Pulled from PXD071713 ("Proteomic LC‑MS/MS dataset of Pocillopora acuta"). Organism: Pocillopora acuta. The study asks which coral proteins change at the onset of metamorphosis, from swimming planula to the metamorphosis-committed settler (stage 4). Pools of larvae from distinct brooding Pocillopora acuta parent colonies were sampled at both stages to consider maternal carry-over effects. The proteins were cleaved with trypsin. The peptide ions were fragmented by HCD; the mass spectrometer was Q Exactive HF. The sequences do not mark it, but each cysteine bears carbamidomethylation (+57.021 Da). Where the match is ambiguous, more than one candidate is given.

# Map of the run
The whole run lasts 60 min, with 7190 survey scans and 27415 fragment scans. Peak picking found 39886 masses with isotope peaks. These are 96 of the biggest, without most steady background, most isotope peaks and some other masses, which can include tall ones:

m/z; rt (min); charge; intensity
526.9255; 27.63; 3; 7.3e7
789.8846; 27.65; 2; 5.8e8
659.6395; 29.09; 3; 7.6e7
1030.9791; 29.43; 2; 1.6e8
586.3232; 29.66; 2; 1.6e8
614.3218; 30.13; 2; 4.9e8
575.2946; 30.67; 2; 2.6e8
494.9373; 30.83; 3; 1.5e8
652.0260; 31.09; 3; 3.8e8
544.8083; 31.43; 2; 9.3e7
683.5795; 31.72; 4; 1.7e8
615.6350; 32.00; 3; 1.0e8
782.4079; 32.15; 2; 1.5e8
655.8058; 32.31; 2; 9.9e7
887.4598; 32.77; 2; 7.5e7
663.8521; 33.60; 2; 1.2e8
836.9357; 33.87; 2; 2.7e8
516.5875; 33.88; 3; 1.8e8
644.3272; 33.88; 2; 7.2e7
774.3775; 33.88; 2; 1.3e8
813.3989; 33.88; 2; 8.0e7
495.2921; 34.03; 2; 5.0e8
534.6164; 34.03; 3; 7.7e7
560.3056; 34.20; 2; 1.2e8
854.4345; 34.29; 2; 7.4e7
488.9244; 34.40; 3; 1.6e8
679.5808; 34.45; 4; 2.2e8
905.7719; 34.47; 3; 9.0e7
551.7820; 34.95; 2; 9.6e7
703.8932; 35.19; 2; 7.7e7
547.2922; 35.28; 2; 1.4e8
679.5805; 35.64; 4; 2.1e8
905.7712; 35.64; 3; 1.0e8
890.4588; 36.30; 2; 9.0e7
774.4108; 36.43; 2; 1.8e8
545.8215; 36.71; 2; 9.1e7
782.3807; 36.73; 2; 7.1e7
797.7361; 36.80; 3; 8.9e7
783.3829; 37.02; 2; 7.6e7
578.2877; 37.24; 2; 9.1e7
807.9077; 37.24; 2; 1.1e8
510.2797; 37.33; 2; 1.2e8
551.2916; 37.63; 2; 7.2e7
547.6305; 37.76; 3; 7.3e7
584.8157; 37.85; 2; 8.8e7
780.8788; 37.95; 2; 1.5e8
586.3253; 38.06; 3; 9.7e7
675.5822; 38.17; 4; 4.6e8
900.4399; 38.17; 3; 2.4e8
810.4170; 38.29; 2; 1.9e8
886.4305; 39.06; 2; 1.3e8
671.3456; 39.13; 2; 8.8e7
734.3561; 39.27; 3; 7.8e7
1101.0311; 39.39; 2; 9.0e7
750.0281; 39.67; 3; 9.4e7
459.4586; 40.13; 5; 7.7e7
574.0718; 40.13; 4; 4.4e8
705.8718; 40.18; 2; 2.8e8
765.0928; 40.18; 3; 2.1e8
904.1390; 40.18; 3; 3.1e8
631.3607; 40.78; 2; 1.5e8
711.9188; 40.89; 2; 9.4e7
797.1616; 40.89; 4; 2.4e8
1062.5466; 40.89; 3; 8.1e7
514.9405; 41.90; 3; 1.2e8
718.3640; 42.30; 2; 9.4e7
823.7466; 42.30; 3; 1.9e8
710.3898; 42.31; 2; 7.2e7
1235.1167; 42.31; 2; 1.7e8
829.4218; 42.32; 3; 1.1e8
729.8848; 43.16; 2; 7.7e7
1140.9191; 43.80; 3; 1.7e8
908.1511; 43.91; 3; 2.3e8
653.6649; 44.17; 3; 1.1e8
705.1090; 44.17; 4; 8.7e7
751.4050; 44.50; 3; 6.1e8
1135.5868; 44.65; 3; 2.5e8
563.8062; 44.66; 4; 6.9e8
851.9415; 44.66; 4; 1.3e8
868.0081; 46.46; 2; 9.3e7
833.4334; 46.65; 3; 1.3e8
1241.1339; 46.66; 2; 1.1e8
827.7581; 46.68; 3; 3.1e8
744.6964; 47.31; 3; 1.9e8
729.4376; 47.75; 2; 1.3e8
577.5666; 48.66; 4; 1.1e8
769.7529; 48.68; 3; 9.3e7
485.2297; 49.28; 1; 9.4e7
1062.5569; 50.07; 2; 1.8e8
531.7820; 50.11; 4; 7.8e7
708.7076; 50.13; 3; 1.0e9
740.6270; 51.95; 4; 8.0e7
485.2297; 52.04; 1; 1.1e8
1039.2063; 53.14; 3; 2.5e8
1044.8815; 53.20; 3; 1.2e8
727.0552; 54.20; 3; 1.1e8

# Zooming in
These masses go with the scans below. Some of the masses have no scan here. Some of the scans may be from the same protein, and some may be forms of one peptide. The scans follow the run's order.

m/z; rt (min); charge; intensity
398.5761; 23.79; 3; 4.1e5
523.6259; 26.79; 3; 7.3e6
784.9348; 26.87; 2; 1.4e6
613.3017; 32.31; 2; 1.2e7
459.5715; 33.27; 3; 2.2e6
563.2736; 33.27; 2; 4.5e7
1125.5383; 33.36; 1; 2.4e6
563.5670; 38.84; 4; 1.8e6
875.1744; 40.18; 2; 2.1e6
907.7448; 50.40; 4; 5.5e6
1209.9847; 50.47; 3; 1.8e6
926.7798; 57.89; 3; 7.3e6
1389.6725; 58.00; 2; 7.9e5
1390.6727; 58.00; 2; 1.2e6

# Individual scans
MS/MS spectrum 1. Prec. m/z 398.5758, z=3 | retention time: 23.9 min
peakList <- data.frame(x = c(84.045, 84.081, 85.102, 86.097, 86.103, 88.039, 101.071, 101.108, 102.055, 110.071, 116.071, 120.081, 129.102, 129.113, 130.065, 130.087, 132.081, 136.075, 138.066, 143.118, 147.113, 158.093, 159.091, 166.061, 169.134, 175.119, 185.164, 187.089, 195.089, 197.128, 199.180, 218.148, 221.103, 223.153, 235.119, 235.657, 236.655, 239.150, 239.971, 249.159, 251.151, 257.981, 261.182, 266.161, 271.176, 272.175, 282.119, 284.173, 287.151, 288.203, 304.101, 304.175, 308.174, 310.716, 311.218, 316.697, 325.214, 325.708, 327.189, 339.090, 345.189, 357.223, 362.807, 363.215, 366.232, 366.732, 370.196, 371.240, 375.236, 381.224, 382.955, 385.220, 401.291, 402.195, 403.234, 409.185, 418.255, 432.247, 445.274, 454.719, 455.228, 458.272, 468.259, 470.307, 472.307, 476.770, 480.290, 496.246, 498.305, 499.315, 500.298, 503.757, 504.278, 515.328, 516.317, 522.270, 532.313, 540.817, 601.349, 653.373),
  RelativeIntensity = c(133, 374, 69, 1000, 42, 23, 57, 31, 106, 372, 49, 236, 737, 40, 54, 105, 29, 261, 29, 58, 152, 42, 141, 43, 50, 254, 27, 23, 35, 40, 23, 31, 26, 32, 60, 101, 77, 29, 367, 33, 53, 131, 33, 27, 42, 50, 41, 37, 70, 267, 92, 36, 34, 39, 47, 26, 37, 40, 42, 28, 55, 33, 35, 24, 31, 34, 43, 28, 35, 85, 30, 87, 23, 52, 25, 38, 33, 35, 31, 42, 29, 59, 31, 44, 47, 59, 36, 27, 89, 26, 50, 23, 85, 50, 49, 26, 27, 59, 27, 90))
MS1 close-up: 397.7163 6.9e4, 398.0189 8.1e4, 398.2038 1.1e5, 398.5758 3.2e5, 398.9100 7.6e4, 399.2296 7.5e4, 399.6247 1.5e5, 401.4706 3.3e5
Interpreted peaks: 147.113 (y1), 218.148 (y2), 445.274 (y4), 516.317 (y5), 653.373 (y6), 327.189 (y6++), 476.770 (y8++), 540.817 (y9++), 271.176 (b4++), 432.247 (b7++), 129.102 (y1-H2O), 130.087 (y1-NH3), 468.259 (y8-NH3++), 532.313 (y9-NH3++), 84.081 (K-NH3 immonium), 86.097 (L/I immonium), 101.108 (K immonium), 110.071 (H immonium), 159.091 (W immonium)
Candidate: LKWIHANLAK (confidence 99%)
Source protein: EF-hand domain-containing protein (pdam_00003990, A0A3M6TE70, Pocillopora damicornis)

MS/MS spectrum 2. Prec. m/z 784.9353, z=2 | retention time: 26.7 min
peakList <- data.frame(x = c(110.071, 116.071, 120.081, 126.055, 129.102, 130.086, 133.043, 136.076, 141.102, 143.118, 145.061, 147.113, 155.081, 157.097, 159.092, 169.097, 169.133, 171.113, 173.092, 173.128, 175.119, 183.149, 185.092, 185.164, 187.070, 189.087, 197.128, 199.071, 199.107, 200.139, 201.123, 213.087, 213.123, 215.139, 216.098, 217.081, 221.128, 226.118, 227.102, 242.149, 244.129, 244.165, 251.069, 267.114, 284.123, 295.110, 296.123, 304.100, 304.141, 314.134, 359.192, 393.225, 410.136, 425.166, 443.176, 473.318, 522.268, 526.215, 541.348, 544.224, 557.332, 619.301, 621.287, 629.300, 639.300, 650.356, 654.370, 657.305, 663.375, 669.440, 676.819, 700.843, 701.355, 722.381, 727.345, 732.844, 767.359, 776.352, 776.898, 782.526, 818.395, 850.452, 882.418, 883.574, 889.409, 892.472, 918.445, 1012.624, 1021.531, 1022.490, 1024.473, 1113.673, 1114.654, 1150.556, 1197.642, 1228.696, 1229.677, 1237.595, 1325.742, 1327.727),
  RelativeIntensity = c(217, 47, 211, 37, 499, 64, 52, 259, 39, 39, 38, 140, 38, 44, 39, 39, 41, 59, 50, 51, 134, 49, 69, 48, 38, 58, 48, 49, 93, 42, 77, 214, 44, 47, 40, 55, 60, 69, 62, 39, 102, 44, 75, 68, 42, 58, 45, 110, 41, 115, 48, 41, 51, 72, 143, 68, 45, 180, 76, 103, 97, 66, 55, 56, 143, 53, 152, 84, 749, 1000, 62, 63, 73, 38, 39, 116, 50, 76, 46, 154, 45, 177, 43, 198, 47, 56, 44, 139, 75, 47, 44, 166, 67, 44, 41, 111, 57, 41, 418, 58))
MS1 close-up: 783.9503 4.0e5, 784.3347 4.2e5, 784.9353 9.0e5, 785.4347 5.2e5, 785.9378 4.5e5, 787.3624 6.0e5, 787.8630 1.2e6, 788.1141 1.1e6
Interpreted peaks: 147.113 (y1), 473.318 (y4), 669.440 (y6), 782.526 (y7), 883.574 (y8), 1012.624 (y9), 1113.673 (y10), 557.332 (y10++), 1228.696 (y11), 1325.742 (y12), 663.375 (y12++), 145.061 (b2), 244.129 (b3), 129.102 (y1-H2O), 130.086 (y1-NH3), 654.370 (y12-H2O++), 226.118 (b3-H2O), 882.418 (b9-H2O), 296.123 (internal PDT-H2O), 314.134 (internal PDT), 443.176 (internal PDTE), 544.224 (internal PDTET), 657.305 (internal PDTETI)
Candidate: SGVPDTETIPVGLRK (confidence 99%)
Source protein: EF-hand domain-containing protein (pdam_00003990, A0A3M6TE70, Pocillopora damicornis)

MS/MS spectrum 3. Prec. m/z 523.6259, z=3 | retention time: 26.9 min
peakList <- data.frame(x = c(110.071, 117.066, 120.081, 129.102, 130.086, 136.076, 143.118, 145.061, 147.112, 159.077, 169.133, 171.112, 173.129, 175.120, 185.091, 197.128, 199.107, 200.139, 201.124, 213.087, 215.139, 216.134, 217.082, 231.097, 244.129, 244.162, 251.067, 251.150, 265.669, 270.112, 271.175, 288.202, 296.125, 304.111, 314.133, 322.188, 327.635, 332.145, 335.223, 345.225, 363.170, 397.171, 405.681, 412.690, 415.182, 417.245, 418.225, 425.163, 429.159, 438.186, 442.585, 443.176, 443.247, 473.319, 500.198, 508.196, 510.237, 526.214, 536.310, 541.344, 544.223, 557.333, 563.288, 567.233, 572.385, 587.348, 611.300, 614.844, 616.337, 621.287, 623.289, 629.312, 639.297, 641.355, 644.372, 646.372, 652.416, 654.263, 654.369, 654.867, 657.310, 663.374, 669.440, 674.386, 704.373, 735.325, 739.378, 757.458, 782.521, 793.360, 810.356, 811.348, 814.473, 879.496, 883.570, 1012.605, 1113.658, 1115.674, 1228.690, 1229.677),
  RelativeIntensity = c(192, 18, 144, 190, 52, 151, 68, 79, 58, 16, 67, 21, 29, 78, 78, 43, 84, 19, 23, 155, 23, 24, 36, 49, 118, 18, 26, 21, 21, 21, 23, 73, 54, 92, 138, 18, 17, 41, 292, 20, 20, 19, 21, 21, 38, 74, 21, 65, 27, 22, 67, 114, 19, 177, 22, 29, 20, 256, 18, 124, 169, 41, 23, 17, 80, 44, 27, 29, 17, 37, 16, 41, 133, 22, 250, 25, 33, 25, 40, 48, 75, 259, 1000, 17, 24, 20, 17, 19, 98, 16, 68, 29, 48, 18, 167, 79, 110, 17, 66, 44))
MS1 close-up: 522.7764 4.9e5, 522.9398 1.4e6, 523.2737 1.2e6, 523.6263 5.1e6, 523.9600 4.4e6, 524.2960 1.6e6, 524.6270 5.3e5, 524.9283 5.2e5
The same neutral mass as scan 2, at another charge and at about the same time. Recurring here: scan 2's y6, y7, y8, y9, y10, y10++, y11 and y12++.
Interpreted peaks: 147.112 (y1), 473.319 (y4), 572.385 (y5), 669.440 (y6), 335.223 (y6++), 782.521 (y7), 883.570 (y8), 1012.605 (y9), 1113.658 (y10), 557.333 (y10++), 1228.690 (y11), 614.844 (y11++), 663.374 (y12++), 442.585 (y12+++), 145.061 (b2), 244.129 (b3), 129.102 (y1-H2O), 130.086 (y1-NH3), 200.139 (y3-NH3++), 652.416 (y6-NH3), 654.369 (y12-H2O++), 654.867 (y12-NH3++), 117.066 (a2), 216.134 (a3), 143.118 (internal GL-CO), 169.133 (internal VP-CO), 171.112 (internal GL), 185.091 (internal PD-CO), 197.128 (internal VP), 213.087 (internal PD), 215.139 (internal TI), 217.082 (internal DT), 231.097 (internal TE), 296.125 (internal PDT-H2O), 314.133 (internal PDT), 332.145 (internal TET), 443.176 (internal PDTE), 544.223 (internal PDTET), 657.310 (internal PDTETI)
Candidate: SGVPDTETIPVGLRK (confidence 99%)
Source protein: EF-hand domain-containing protein (pdam_00003990, A0A3M6TE70, Pocillopora damicornis)

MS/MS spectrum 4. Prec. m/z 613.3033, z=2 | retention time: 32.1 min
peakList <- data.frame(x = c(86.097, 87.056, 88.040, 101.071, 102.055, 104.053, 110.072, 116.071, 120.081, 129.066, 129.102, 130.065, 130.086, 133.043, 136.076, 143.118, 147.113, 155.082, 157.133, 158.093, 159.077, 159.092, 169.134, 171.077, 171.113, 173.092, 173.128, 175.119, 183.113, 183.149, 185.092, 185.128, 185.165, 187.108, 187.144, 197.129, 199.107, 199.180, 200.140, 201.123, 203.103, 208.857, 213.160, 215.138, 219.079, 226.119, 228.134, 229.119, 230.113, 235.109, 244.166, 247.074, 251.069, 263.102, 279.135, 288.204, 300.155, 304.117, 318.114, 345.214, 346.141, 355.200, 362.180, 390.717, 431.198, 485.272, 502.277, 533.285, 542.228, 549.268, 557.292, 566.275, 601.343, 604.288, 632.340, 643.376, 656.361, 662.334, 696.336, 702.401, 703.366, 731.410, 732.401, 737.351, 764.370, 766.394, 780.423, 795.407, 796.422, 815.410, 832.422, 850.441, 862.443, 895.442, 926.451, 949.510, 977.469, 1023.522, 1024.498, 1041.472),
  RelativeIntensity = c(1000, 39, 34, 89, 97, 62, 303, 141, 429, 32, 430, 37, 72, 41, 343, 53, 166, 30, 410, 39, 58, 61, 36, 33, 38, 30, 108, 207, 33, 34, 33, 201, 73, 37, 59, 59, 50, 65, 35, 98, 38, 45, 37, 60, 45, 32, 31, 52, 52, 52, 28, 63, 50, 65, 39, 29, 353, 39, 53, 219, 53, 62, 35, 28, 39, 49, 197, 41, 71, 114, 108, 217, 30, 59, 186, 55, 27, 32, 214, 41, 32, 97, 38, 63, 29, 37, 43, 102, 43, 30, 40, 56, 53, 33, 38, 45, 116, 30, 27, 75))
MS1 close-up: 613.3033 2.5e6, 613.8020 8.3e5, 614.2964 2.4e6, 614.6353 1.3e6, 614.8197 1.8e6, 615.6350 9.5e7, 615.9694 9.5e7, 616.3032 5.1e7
Interpreted peaks: 147.113 (y1), 345.214 (y3), 549.268 (y5), 696.336 (y6), 795.407 (y7), 926.451 (y8), 1041.472 (y9), 185.128 (b2), 300.155 (b3), 431.198 (b4), 129.102 (y1-H2O), 130.086 (y1-NH3), 485.272 (y5-CH4SO), 632.340 (y6-CH4SO), 731.410 (y7-CH4SO), 862.443 (y8-CH4SO), 977.469 (y9-CH4SO), 157.133 (a2), 346.141 (internal DMV), 86.097 (L/I immonium), 88.040 (D immonium), 104.053 (M immonium), 120.081 (F immonium)
Candidate: ALDMVFGM[Oxidation]PTK (confidence 99%)
Source protein: EF-hand domain-containing protein (pdam_00003990, A0A3M6TE70, Pocillopora damicornis)

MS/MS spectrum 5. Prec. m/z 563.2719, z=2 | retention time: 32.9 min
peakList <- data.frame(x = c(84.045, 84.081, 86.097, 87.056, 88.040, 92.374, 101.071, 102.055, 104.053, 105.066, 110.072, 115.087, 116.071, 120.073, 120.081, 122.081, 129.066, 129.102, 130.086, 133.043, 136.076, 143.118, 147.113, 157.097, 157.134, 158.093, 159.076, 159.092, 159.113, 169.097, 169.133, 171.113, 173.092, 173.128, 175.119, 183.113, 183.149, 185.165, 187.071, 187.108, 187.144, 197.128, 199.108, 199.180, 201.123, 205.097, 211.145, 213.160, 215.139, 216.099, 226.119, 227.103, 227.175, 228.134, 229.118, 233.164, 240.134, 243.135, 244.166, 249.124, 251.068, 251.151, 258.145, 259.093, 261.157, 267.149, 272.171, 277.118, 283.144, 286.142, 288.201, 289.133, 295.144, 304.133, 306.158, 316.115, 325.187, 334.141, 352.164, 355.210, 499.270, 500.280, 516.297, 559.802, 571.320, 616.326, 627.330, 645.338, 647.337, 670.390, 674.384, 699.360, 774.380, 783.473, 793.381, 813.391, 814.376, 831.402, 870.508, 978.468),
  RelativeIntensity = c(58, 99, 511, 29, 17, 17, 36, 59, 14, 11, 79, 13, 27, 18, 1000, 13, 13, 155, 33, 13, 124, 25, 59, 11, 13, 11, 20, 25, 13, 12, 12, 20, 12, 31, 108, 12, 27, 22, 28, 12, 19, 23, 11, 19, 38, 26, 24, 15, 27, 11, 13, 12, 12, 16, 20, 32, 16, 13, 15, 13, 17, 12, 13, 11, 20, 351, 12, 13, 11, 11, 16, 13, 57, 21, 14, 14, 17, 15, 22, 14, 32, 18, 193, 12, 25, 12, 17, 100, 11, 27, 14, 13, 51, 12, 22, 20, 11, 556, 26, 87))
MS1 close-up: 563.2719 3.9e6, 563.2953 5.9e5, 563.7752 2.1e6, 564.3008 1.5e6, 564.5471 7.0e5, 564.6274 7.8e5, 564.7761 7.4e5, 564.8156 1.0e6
Interpreted peaks: 175.119 (y1), 306.158 (y2), 516.297 (y4), 645.338 (y5), 774.380 (y6), 831.402 (y7), 978.468 (y8), 295.144 (b2), 352.164 (b3), 158.093 (y1-NH3), 289.133 (y2-NH3), 499.270 (y4-NH3), 627.330 (y5-H2O), 813.391 (y7-H2O), 814.376 (y7-NH3), 267.149 (a2), 159.076 (internal GE-CO), 183.149 (internal PL-CO), 187.071 (internal GE), 199.108 (internal EP-CO), 205.097 (internal FG), 211.145 (internal PL), 227.103 (internal EP), 259.093 (internal EE), 316.115 (internal GEE), 334.141 (internal FGE), 84.045 (E-H2O immonium), 86.097 (L/I immonium), 102.055 (E immonium), 104.053 (M immonium), 120.081 (F immonium)
Candidate: FFGEEPLMR (confidence 99%)
Source protein: EF-hand domain-containing protein (pdam_00003990, A0A3M6TE70, Pocillopora damicornis)

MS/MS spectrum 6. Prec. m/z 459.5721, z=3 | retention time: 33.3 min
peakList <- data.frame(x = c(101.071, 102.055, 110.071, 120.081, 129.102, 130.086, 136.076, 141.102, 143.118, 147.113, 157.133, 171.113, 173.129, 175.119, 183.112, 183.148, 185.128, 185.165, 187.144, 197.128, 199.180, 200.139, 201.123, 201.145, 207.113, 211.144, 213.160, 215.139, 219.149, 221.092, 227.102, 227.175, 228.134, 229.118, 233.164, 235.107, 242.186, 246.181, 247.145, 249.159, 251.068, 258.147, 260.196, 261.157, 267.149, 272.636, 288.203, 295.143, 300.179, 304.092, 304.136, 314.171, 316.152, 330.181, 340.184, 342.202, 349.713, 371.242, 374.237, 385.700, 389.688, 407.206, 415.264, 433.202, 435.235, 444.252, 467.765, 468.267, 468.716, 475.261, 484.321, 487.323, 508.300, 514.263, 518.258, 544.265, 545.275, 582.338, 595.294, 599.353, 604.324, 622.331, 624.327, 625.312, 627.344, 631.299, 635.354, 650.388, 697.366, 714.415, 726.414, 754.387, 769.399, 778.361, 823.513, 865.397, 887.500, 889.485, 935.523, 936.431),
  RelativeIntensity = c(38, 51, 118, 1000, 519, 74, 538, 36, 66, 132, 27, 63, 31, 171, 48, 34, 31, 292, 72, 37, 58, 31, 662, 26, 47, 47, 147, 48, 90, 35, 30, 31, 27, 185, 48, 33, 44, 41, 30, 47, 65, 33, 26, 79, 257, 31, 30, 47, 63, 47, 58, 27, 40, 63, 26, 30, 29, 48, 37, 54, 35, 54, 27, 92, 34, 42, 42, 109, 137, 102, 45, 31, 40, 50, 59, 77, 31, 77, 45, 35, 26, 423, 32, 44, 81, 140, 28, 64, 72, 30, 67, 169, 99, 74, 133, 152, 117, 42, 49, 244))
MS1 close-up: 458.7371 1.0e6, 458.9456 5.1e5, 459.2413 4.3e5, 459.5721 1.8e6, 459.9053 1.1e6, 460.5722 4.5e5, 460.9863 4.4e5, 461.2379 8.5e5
Interpreted peaks: 175.119 (y1), 407.206 (y3), 544.265 (y4), 272.636 (y4++), 631.299 (y5), 316.152 (y5++), 778.361 (y6), 389.688 (y6++), 865.397 (y7), 433.202 (y7++), 936.431 (y8), 468.716 (y8++), 518.258 (y9++), 229.118 (b2), 342.202 (b3), 622.331 (y11-H2O++), 201.123 (a2), 110.071 (H immonium), 120.081 (F immonium)
Candidate: DIIVASFSHMTR (confidence 99%)
Source protein: EF-hand domain-containing protein (pdam_00003990, A0A3M6TE70, Pocillopora damicornis)

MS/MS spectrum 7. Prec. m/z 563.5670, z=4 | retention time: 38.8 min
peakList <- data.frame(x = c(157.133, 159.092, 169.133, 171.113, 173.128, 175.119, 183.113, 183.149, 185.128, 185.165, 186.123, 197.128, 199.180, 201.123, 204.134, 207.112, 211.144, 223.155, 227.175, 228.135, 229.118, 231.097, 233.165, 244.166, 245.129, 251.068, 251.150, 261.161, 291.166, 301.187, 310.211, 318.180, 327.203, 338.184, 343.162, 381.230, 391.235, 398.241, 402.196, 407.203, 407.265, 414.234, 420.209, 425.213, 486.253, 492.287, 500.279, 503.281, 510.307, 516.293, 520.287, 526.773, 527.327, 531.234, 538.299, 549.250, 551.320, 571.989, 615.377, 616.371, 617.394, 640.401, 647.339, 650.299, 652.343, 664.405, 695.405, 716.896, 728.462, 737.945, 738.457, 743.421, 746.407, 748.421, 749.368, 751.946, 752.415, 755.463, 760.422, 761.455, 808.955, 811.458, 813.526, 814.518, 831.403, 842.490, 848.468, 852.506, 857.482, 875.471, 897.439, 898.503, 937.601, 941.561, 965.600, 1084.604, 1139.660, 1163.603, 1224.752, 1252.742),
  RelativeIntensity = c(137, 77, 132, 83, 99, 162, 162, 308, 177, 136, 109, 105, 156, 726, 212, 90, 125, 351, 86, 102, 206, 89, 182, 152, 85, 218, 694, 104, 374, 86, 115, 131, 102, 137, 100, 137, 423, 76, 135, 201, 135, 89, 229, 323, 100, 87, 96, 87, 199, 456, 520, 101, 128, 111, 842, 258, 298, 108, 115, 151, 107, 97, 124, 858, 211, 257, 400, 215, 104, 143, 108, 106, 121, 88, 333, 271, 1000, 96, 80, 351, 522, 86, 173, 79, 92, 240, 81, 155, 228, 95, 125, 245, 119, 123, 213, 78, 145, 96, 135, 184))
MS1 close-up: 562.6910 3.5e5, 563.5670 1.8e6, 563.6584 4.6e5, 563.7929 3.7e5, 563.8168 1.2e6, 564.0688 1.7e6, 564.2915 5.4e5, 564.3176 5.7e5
Interpreted peaks: 204.134 (y2), 291.166 (y3), 420.209 (y4), 549.250 (y5), 650.299 (y6), 749.368 (y7), 1163.603 (y11), 716.896 (y13++), 752.415 (y14++), 808.955 (y15++), 857.482 (y16++), 571.989 (y16+++), 251.150 (b2), 338.184 (b3), 425.213 (b4), 538.299 (b5), 318.180 (b6++), 695.405 (b13++), 751.946 (b14++), 186.123 (y2-H2O), 402.196 (y4-H2O), 848.468 (y16-H2O++), 407.203 (b4-H2O), 520.287 (b5-H2O), 223.155 (a2), 510.307 (a5), 157.133 (internal LA-CO), 171.113 (internal GI), 173.128 (internal LS-CO), 183.113 (internal LS-H2O), 183.149 (internal LP-CO), 185.128 (internal LA), 201.123 (internal LS), 211.144 (internal LP), 231.097 (internal TE), 245.129 (internal PF)
Candidate: HLSSLPLAIRPFGIVTEESGK (confidence 99%)
Source protein: EF-hand domain-containing protein (pdam_00003990, A0A3M6TE70, Pocillopora damicornis)

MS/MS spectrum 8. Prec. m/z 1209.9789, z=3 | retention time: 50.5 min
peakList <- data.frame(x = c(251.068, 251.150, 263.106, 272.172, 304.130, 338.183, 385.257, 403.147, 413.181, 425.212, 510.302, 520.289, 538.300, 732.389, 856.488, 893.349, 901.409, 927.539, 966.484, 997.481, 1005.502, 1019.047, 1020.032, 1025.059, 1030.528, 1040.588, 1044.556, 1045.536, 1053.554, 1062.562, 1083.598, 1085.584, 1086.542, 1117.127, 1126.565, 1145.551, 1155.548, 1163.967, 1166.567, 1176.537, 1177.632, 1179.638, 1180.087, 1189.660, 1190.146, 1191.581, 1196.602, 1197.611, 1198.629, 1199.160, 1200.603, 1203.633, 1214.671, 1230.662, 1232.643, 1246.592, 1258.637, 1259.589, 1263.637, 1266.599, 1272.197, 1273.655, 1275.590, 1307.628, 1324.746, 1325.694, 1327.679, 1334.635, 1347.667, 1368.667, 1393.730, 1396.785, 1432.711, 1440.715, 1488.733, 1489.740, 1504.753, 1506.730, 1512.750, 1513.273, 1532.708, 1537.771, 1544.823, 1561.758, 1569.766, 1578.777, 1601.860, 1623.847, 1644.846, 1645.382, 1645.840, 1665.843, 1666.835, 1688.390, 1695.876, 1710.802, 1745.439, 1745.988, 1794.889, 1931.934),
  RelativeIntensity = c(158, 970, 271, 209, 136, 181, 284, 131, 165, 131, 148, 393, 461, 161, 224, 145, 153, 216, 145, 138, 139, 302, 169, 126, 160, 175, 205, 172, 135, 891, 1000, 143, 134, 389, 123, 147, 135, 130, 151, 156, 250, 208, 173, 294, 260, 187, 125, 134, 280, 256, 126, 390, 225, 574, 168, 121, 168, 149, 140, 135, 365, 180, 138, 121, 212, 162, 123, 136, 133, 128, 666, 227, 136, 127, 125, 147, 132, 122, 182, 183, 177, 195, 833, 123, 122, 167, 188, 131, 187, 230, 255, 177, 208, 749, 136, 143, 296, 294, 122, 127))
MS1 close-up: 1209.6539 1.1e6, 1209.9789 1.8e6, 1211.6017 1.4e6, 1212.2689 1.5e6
Interpreted peaks: 1083.598 (y9), 1230.662 (y10), 1393.730 (y11), 1665.843 (y14), 1794.889 (y15), 1062.562 (y18++), 1544.823 (y27++), 1688.390 (y30++), 251.150 (b2), 338.183 (b3), 425.212 (b4), 538.300 (b5), 1117.127 (b21++), 1198.629 (b22++), 1272.197 (b23++), 1053.554 (y18-H2O++), 520.289 (b5-H2O), 1044.556 (b20-NH3++), 1189.660 (b22-H2O++), 1190.146 (b22-NH3++), 510.302 (a5), 1203.633 (precursor-NH3+++), 403.147 (internal EESG), 1666.835 (y14 isotope)
Candidate: HLSSLPLAIRPFGIVTEESGKYFPEQLAAWIR via the M+2 peak (confidence 85%) or none of these (confidence 15%)
Source protein: EF-hand domain-containing protein (pdam_00003990, A0A3M6TE70, Pocillopora damicornis)

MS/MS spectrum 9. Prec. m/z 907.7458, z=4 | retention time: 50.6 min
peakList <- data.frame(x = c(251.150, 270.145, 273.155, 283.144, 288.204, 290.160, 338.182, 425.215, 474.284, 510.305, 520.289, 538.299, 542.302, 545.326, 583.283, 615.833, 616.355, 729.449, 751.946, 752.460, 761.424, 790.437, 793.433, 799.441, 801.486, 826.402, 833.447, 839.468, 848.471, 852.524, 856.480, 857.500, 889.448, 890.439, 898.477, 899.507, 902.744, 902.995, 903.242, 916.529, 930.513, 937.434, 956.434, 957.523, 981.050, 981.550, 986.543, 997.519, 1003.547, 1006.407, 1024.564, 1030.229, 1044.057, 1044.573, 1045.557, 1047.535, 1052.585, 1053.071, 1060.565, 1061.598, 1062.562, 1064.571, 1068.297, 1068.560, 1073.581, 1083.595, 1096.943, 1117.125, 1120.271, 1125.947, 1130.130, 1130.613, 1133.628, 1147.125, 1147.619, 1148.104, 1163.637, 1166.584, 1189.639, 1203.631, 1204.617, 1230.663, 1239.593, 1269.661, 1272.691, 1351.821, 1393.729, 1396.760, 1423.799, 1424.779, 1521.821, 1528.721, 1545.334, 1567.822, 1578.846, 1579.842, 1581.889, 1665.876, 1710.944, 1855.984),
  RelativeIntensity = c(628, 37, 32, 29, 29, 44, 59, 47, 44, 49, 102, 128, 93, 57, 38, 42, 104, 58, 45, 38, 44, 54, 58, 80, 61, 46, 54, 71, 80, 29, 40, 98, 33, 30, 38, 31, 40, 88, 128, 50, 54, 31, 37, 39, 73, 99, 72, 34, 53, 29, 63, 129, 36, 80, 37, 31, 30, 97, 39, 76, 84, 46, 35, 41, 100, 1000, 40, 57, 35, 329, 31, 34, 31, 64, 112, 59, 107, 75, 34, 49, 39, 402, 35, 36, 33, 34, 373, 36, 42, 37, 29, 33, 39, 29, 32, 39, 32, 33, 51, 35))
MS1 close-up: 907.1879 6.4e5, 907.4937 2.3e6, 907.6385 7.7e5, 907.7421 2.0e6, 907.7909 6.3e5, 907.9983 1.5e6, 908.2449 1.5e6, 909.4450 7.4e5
Interpreted peaks: 288.204 (y2), 474.284 (y3), 545.326 (y4), 616.355 (y5), 729.449 (y6), 857.500 (y7), 986.543 (y8), 1083.595 (y9), 542.302 (y9++), 1230.663 (y10), 615.833 (y10++), 1393.729 (y11), 1521.821 (y12), 761.424 (y12++), 1578.846 (y13), 1665.876 (y14), 833.447 (y14++), 1269.661 (y22++), 1030.229 (y27+++), 1096.943 (y29+++), 1125.947 (y30+++), 1163.637 (y31+++), 251.150 (b2), 338.182 (b3), 425.215 (b4), 538.299 (b5), 751.946 (b14++), 801.486 (b15++), 916.529 (b17++), 981.050 (b18++), 1024.564 (b19++), 1053.071 (b20++), 1117.125 (b21++), 799.441 (b22+++), 848.471 (b23+++), 889.448 (y15-NH3++), 520.289 (b5-H2O), 1044.057 (b20-H2O++), 1044.573 (b20-NH3++), 1189.639 (b22-H2O++), 1567.822 (b29-H2O++), 510.305 (a5), 902.744 (precursor-H2O++++), 902.995 (precursor-NH3++++), 273.155 (internal SGK), 903.242 (precursor-NH3++++ isotope), 981.550 (b18++ isotope), 1579.842 (y13 isotope)
Candidate: HLSSLPLAIRPFGIVTEESGKYFPEQLAAWIR via the M+2 peak (confidence 99%)
Source protein: EF-hand domain-containing protein (pdam_00003990, A0A3M6TE70, Pocillopora damicornis)

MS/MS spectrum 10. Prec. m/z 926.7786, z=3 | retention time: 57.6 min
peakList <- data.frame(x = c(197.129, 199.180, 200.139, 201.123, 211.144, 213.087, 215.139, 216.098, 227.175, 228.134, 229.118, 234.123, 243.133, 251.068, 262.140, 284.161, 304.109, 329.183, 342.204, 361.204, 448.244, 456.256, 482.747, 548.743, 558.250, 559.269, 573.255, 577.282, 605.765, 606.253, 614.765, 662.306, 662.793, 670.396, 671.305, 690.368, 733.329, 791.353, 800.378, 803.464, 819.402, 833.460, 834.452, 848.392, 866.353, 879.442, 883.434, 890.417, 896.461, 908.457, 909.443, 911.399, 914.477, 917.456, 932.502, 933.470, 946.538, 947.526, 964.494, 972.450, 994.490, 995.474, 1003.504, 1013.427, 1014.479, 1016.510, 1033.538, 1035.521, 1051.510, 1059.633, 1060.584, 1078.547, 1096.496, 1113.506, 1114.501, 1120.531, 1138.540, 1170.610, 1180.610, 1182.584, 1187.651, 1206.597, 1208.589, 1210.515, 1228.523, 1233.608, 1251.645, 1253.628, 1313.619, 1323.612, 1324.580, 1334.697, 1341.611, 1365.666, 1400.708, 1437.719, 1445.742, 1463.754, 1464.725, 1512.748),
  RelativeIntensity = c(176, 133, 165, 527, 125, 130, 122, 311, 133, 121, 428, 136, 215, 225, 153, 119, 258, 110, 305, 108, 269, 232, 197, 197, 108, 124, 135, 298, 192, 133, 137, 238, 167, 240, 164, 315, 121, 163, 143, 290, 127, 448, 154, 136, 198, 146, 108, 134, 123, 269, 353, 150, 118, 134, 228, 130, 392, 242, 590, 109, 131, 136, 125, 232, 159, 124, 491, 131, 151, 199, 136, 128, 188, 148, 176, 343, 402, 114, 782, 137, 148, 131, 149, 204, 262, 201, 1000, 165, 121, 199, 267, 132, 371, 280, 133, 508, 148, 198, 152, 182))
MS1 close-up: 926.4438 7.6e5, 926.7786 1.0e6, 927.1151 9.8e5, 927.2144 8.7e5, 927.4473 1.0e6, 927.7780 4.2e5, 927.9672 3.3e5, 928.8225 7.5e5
Interpreted peaks: 262.140 (y2), 361.204 (y3), 448.244 (y4), 577.282 (y5), 690.368 (y6), 803.464 (y7), 932.502 (y8), 1033.538 (y9), 1180.610 (y10), 1251.645 (y11), 1437.719 (y12), 866.353 (b8), 1013.427 (b9), 1114.501 (b10), 1228.523 (b11), 614.765 (b11++), 1341.611 (b12), 671.305 (b12++), 559.269 (y5-H2O), 914.477 (y8-H2O), 1016.510 (y9-NH3), 733.329 (b7-H2O), 548.743 (b10-H2O++), 1210.515 (b11-H2O), 605.765 (b11-H2O++), 606.253 (b11-NH3++), 1323.612 (b12-H2O), 1324.580 (b12-NH3), 662.306 (b12-H2O++), 662.793 (b12-NH3++), 791.353 (b14-NH3++), 1313.619 (a12), 329.183 (internal TNL)
Candidate: QLHDAGEDFTNLWAFTELLESVDK (confidence 99%)
Source protein: EF-hand domain-containing protein (pdam_00003990, A0A3M6TE70, Pocillopora damicornis)

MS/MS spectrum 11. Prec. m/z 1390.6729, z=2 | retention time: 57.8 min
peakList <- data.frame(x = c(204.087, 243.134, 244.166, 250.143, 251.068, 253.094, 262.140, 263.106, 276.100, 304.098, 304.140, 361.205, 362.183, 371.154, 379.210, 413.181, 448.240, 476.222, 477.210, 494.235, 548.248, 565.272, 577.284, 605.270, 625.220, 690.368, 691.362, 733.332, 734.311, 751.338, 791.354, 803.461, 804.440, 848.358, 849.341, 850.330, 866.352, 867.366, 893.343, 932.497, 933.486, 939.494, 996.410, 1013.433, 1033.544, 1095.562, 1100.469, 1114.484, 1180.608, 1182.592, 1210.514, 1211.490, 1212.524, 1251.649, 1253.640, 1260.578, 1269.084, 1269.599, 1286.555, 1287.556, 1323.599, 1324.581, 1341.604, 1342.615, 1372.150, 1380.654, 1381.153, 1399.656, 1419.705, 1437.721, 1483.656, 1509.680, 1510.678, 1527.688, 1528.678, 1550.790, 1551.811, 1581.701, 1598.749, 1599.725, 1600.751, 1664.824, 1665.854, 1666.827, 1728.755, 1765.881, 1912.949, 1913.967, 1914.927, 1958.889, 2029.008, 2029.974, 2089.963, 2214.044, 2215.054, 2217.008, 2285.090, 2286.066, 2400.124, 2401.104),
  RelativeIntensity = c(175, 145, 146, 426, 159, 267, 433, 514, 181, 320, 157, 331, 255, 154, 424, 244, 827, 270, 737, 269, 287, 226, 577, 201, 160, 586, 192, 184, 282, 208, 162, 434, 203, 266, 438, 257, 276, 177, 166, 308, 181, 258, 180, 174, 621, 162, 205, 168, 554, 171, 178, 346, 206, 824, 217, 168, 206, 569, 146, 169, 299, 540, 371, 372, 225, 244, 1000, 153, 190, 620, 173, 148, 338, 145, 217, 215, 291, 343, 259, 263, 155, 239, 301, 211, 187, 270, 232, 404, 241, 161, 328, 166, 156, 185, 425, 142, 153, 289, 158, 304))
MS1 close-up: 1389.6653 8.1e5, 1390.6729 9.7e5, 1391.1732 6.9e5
Interpreted peaks: 262.140 (y2), 361.205 (y3), 448.240 (y4), 577.284 (y5), 690.368 (y6), 803.461 (y7), 932.497 (y8), 1033.544 (y9), 1180.608 (y10), 1251.649 (y11), 1437.721 (y12), 1550.790 (y13), 1664.824 (y14), 1765.881 (y15), 1912.949 (y16), 2214.044 (y19), 2285.090 (y20), 2400.124 (y21), 1269.084 (y22++), 379.210 (b3), 494.235 (b4), 565.272 (b5), 751.338 (b7), 866.352 (b8), 1013.433 (b9), 1114.484 (b10), 1341.604 (b12), 1527.688 (b13), 1598.749 (b14), 1419.705 (y12-H2O), 1260.578 (y22-NH3++), 362.183 (b3-NH3), 476.222 (b4-H2O), 477.210 (b4-NH3), 548.248 (b5-NH3), 605.270 (b6-NH3), 733.332 (b7-H2O), 734.311 (b7-NH3), 848.358 (b8-H2O), 849.341 (b8-NH3), 996.410 (b9-NH3), 1210.514 (b11-H2O), 1211.490 (b11-NH3), 1323.599 (b12-H2O), 1324.581 (b12-NH3), 1509.680 (b13-H2O), 1510.678 (b13-NH3), 1581.701 (b14-NH3), 791.354 (b14-NH3++), 1728.755 (b15-NH3), 1958.889 (b17-NH3), 2401.104 (b21-NH3), 1380.654 (precursor-H2O++), 1381.153 (precursor-NH3++), 243.134 (internal EL), 253.094 (internal HD), 1342.615 (b12 isotope), 1528.678 (b13 isotope), 1913.967 (y16 isotope), 2215.054 (y19 isotope)
Candidate: QLHDAGEDFTNLWAFTELLESVDK via the M+2 peak (confidence 99%)
Source protein: EF-hand domain-containing protein (pdam_00003990, A0A3M6TE70, Pocillopora damicornis)

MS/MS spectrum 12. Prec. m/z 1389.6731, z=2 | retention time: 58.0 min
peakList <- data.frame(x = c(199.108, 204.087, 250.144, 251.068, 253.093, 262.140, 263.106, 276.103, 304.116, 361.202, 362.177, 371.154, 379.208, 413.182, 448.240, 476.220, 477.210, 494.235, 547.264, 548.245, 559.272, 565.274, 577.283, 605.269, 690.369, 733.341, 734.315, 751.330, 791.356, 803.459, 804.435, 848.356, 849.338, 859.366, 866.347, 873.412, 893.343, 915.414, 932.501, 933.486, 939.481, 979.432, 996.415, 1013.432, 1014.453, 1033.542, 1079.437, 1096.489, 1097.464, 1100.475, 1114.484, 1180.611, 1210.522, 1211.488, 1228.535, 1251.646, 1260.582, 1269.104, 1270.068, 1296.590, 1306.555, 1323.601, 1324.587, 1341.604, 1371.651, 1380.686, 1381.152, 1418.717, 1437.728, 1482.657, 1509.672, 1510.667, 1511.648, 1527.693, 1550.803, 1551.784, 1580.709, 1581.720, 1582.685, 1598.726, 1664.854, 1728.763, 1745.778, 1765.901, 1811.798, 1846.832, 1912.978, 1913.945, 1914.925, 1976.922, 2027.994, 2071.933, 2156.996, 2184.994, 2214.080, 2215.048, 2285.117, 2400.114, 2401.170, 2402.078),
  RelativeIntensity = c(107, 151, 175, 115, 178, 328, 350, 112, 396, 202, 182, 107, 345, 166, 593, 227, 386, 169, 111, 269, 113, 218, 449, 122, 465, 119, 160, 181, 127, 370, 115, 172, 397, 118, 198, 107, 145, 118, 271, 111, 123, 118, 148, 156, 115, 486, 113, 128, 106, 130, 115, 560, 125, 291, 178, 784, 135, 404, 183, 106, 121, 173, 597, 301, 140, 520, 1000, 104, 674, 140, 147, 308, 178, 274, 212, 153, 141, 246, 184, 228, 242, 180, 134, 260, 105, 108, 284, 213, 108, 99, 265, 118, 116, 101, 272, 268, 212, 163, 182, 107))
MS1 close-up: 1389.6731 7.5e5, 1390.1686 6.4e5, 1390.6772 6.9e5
The same neutral mass as scan 10, in a different charge state and at about the same time. The peaks in common include scan 10's y5, y6, y7, y8, y9, y10, y11 and y12.
Interpreted peaks: 262.140 (y2), 361.202 (y3), 448.240 (y4), 577.283 (y5), 690.369 (y6), 803.459 (y7), 932.501 (y8), 1033.542 (y9), 1180.611 (y10), 1251.646 (y11), 1437.728 (y12), 1550.803 (y13), 1664.854 (y14), 1765.901 (y15), 1912.978 (y16), 2027.994 (y17), 2214.080 (y19), 2285.117 (y20), 2400.114 (y21), 1269.104 (y22++), 379.208 (b3), 494.235 (b4), 565.274 (b5), 751.330 (b7), 866.347 (b8), 1013.432 (b9), 1114.484 (b10), 1228.535 (b11), 1341.604 (b12), 1527.693 (b13), 1598.726 (b14), 1745.778 (b15), 873.412 (b15++), 1846.832 (b16), 559.272 (y5-H2O), 1260.582 (y22-NH3++), 362.177 (b3-NH3), 476.220 (b4-H2O), 477.210 (b4-NH3), 547.264 (b5-H2O), 548.245 (b5-NH3), 605.269 (b6-NH3), 734.315 (b7-NH3), 848.356 (b8-H2O), 849.338 (b8-NH3), 996.415 (b9-NH3), 1096.489 (b10-H2O), 1097.464 (b10-NH3), 1210.522 (b11-H2O), 1211.488 (b11-NH3), 1323.601 (b12-H2O), 1324.587 (b12-NH3), 1509.672 (b13-H2O), 1510.667 (b13-NH3), 1580.709 (b14-H2O), 1581.720 (b14-NH3), 791.356 (b14-NH3++), 1728.763 (b15-NH3), 915.414 (b16-NH3++), 979.432 (b17-H2O++), 2071.933 (b18-NH3), 2184.994 (b19-NH3), 1380.686 (precursor-H2O++), 1381.152 (precursor-NH3++), 253.093 (internal HD)
Candidate: QLHDAGEDFTNLWAFTELLESVDK (confidence 90%)
Source protein: EF-hand domain-containing protein (pdam_00003990, A0A3M6TE70, Pocillopora damicornis)

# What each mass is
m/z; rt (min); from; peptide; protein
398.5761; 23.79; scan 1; LKWIHANLAK; EF-hand domain-containing protein (A0A3M6TE70)
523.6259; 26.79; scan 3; SGVPDTETIPVGLRK; EF-hand domain-containing protein (A0A3M6TE70)
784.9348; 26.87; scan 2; SGVPDTETIPVGLRK; EF-hand domain-containing protein (A0A3M6TE70)
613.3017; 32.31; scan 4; ALDMVFGM[Oxidation]PTK; EF-hand domain-containing protein (A0A3M6TE70)
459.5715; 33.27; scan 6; DIIVASFSHMTR; EF-hand domain-containing protein (A0A3M6TE70)
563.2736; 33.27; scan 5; FFGEEPLMR; EF-hand domain-containing protein (A0A3M6TE70)
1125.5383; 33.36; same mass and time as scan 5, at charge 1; FFGEEPLMR; EF-hand domain-containing protein (A0A3M6TE70)
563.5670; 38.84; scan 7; HLSSLPLAIRPFGIVTEESGK; EF-hand domain-containing protein (A0A3M6TE70)
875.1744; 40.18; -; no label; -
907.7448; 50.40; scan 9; HLSSLPLAIRPFGIVTEESGKYFPEQLAAWIR via the M+2 peak; EF-hand domain-containing protein (A0A3M6TE70)
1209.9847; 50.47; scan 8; HLSSLPLAIRPFGIVTEESGKYFPEQLAAWIR via the M+2 peak; EF-hand domain-containing protein (A0A3M6TE70)
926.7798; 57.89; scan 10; QLHDAGEDFTNLWAFTELLESVDK; EF-hand domain-containing protein (A0A3M6TE70)
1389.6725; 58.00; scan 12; QLHDAGEDFTNLWAFTELLESVDK; EF-hand domain-containing protein (A0A3M6TE70)
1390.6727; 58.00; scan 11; QLHDAGEDFTNLWAFTELLESVDK via the M+2 peak; EF-hand domain-containing protein (A0A3M6TE70)

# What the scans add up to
- Scans 1, 2, 3, 4, 5, 6, 7, 8, 9, 10, 11 and 12: 8 peptides of EF-hand domain-containing protein (pdam_00003990, A0A3M6TE70, Pocillopora damicornis). These scans cover residues 84-95, 103-141, 179-188, 216-247, 356-366 and 377-385 of its 583 residues.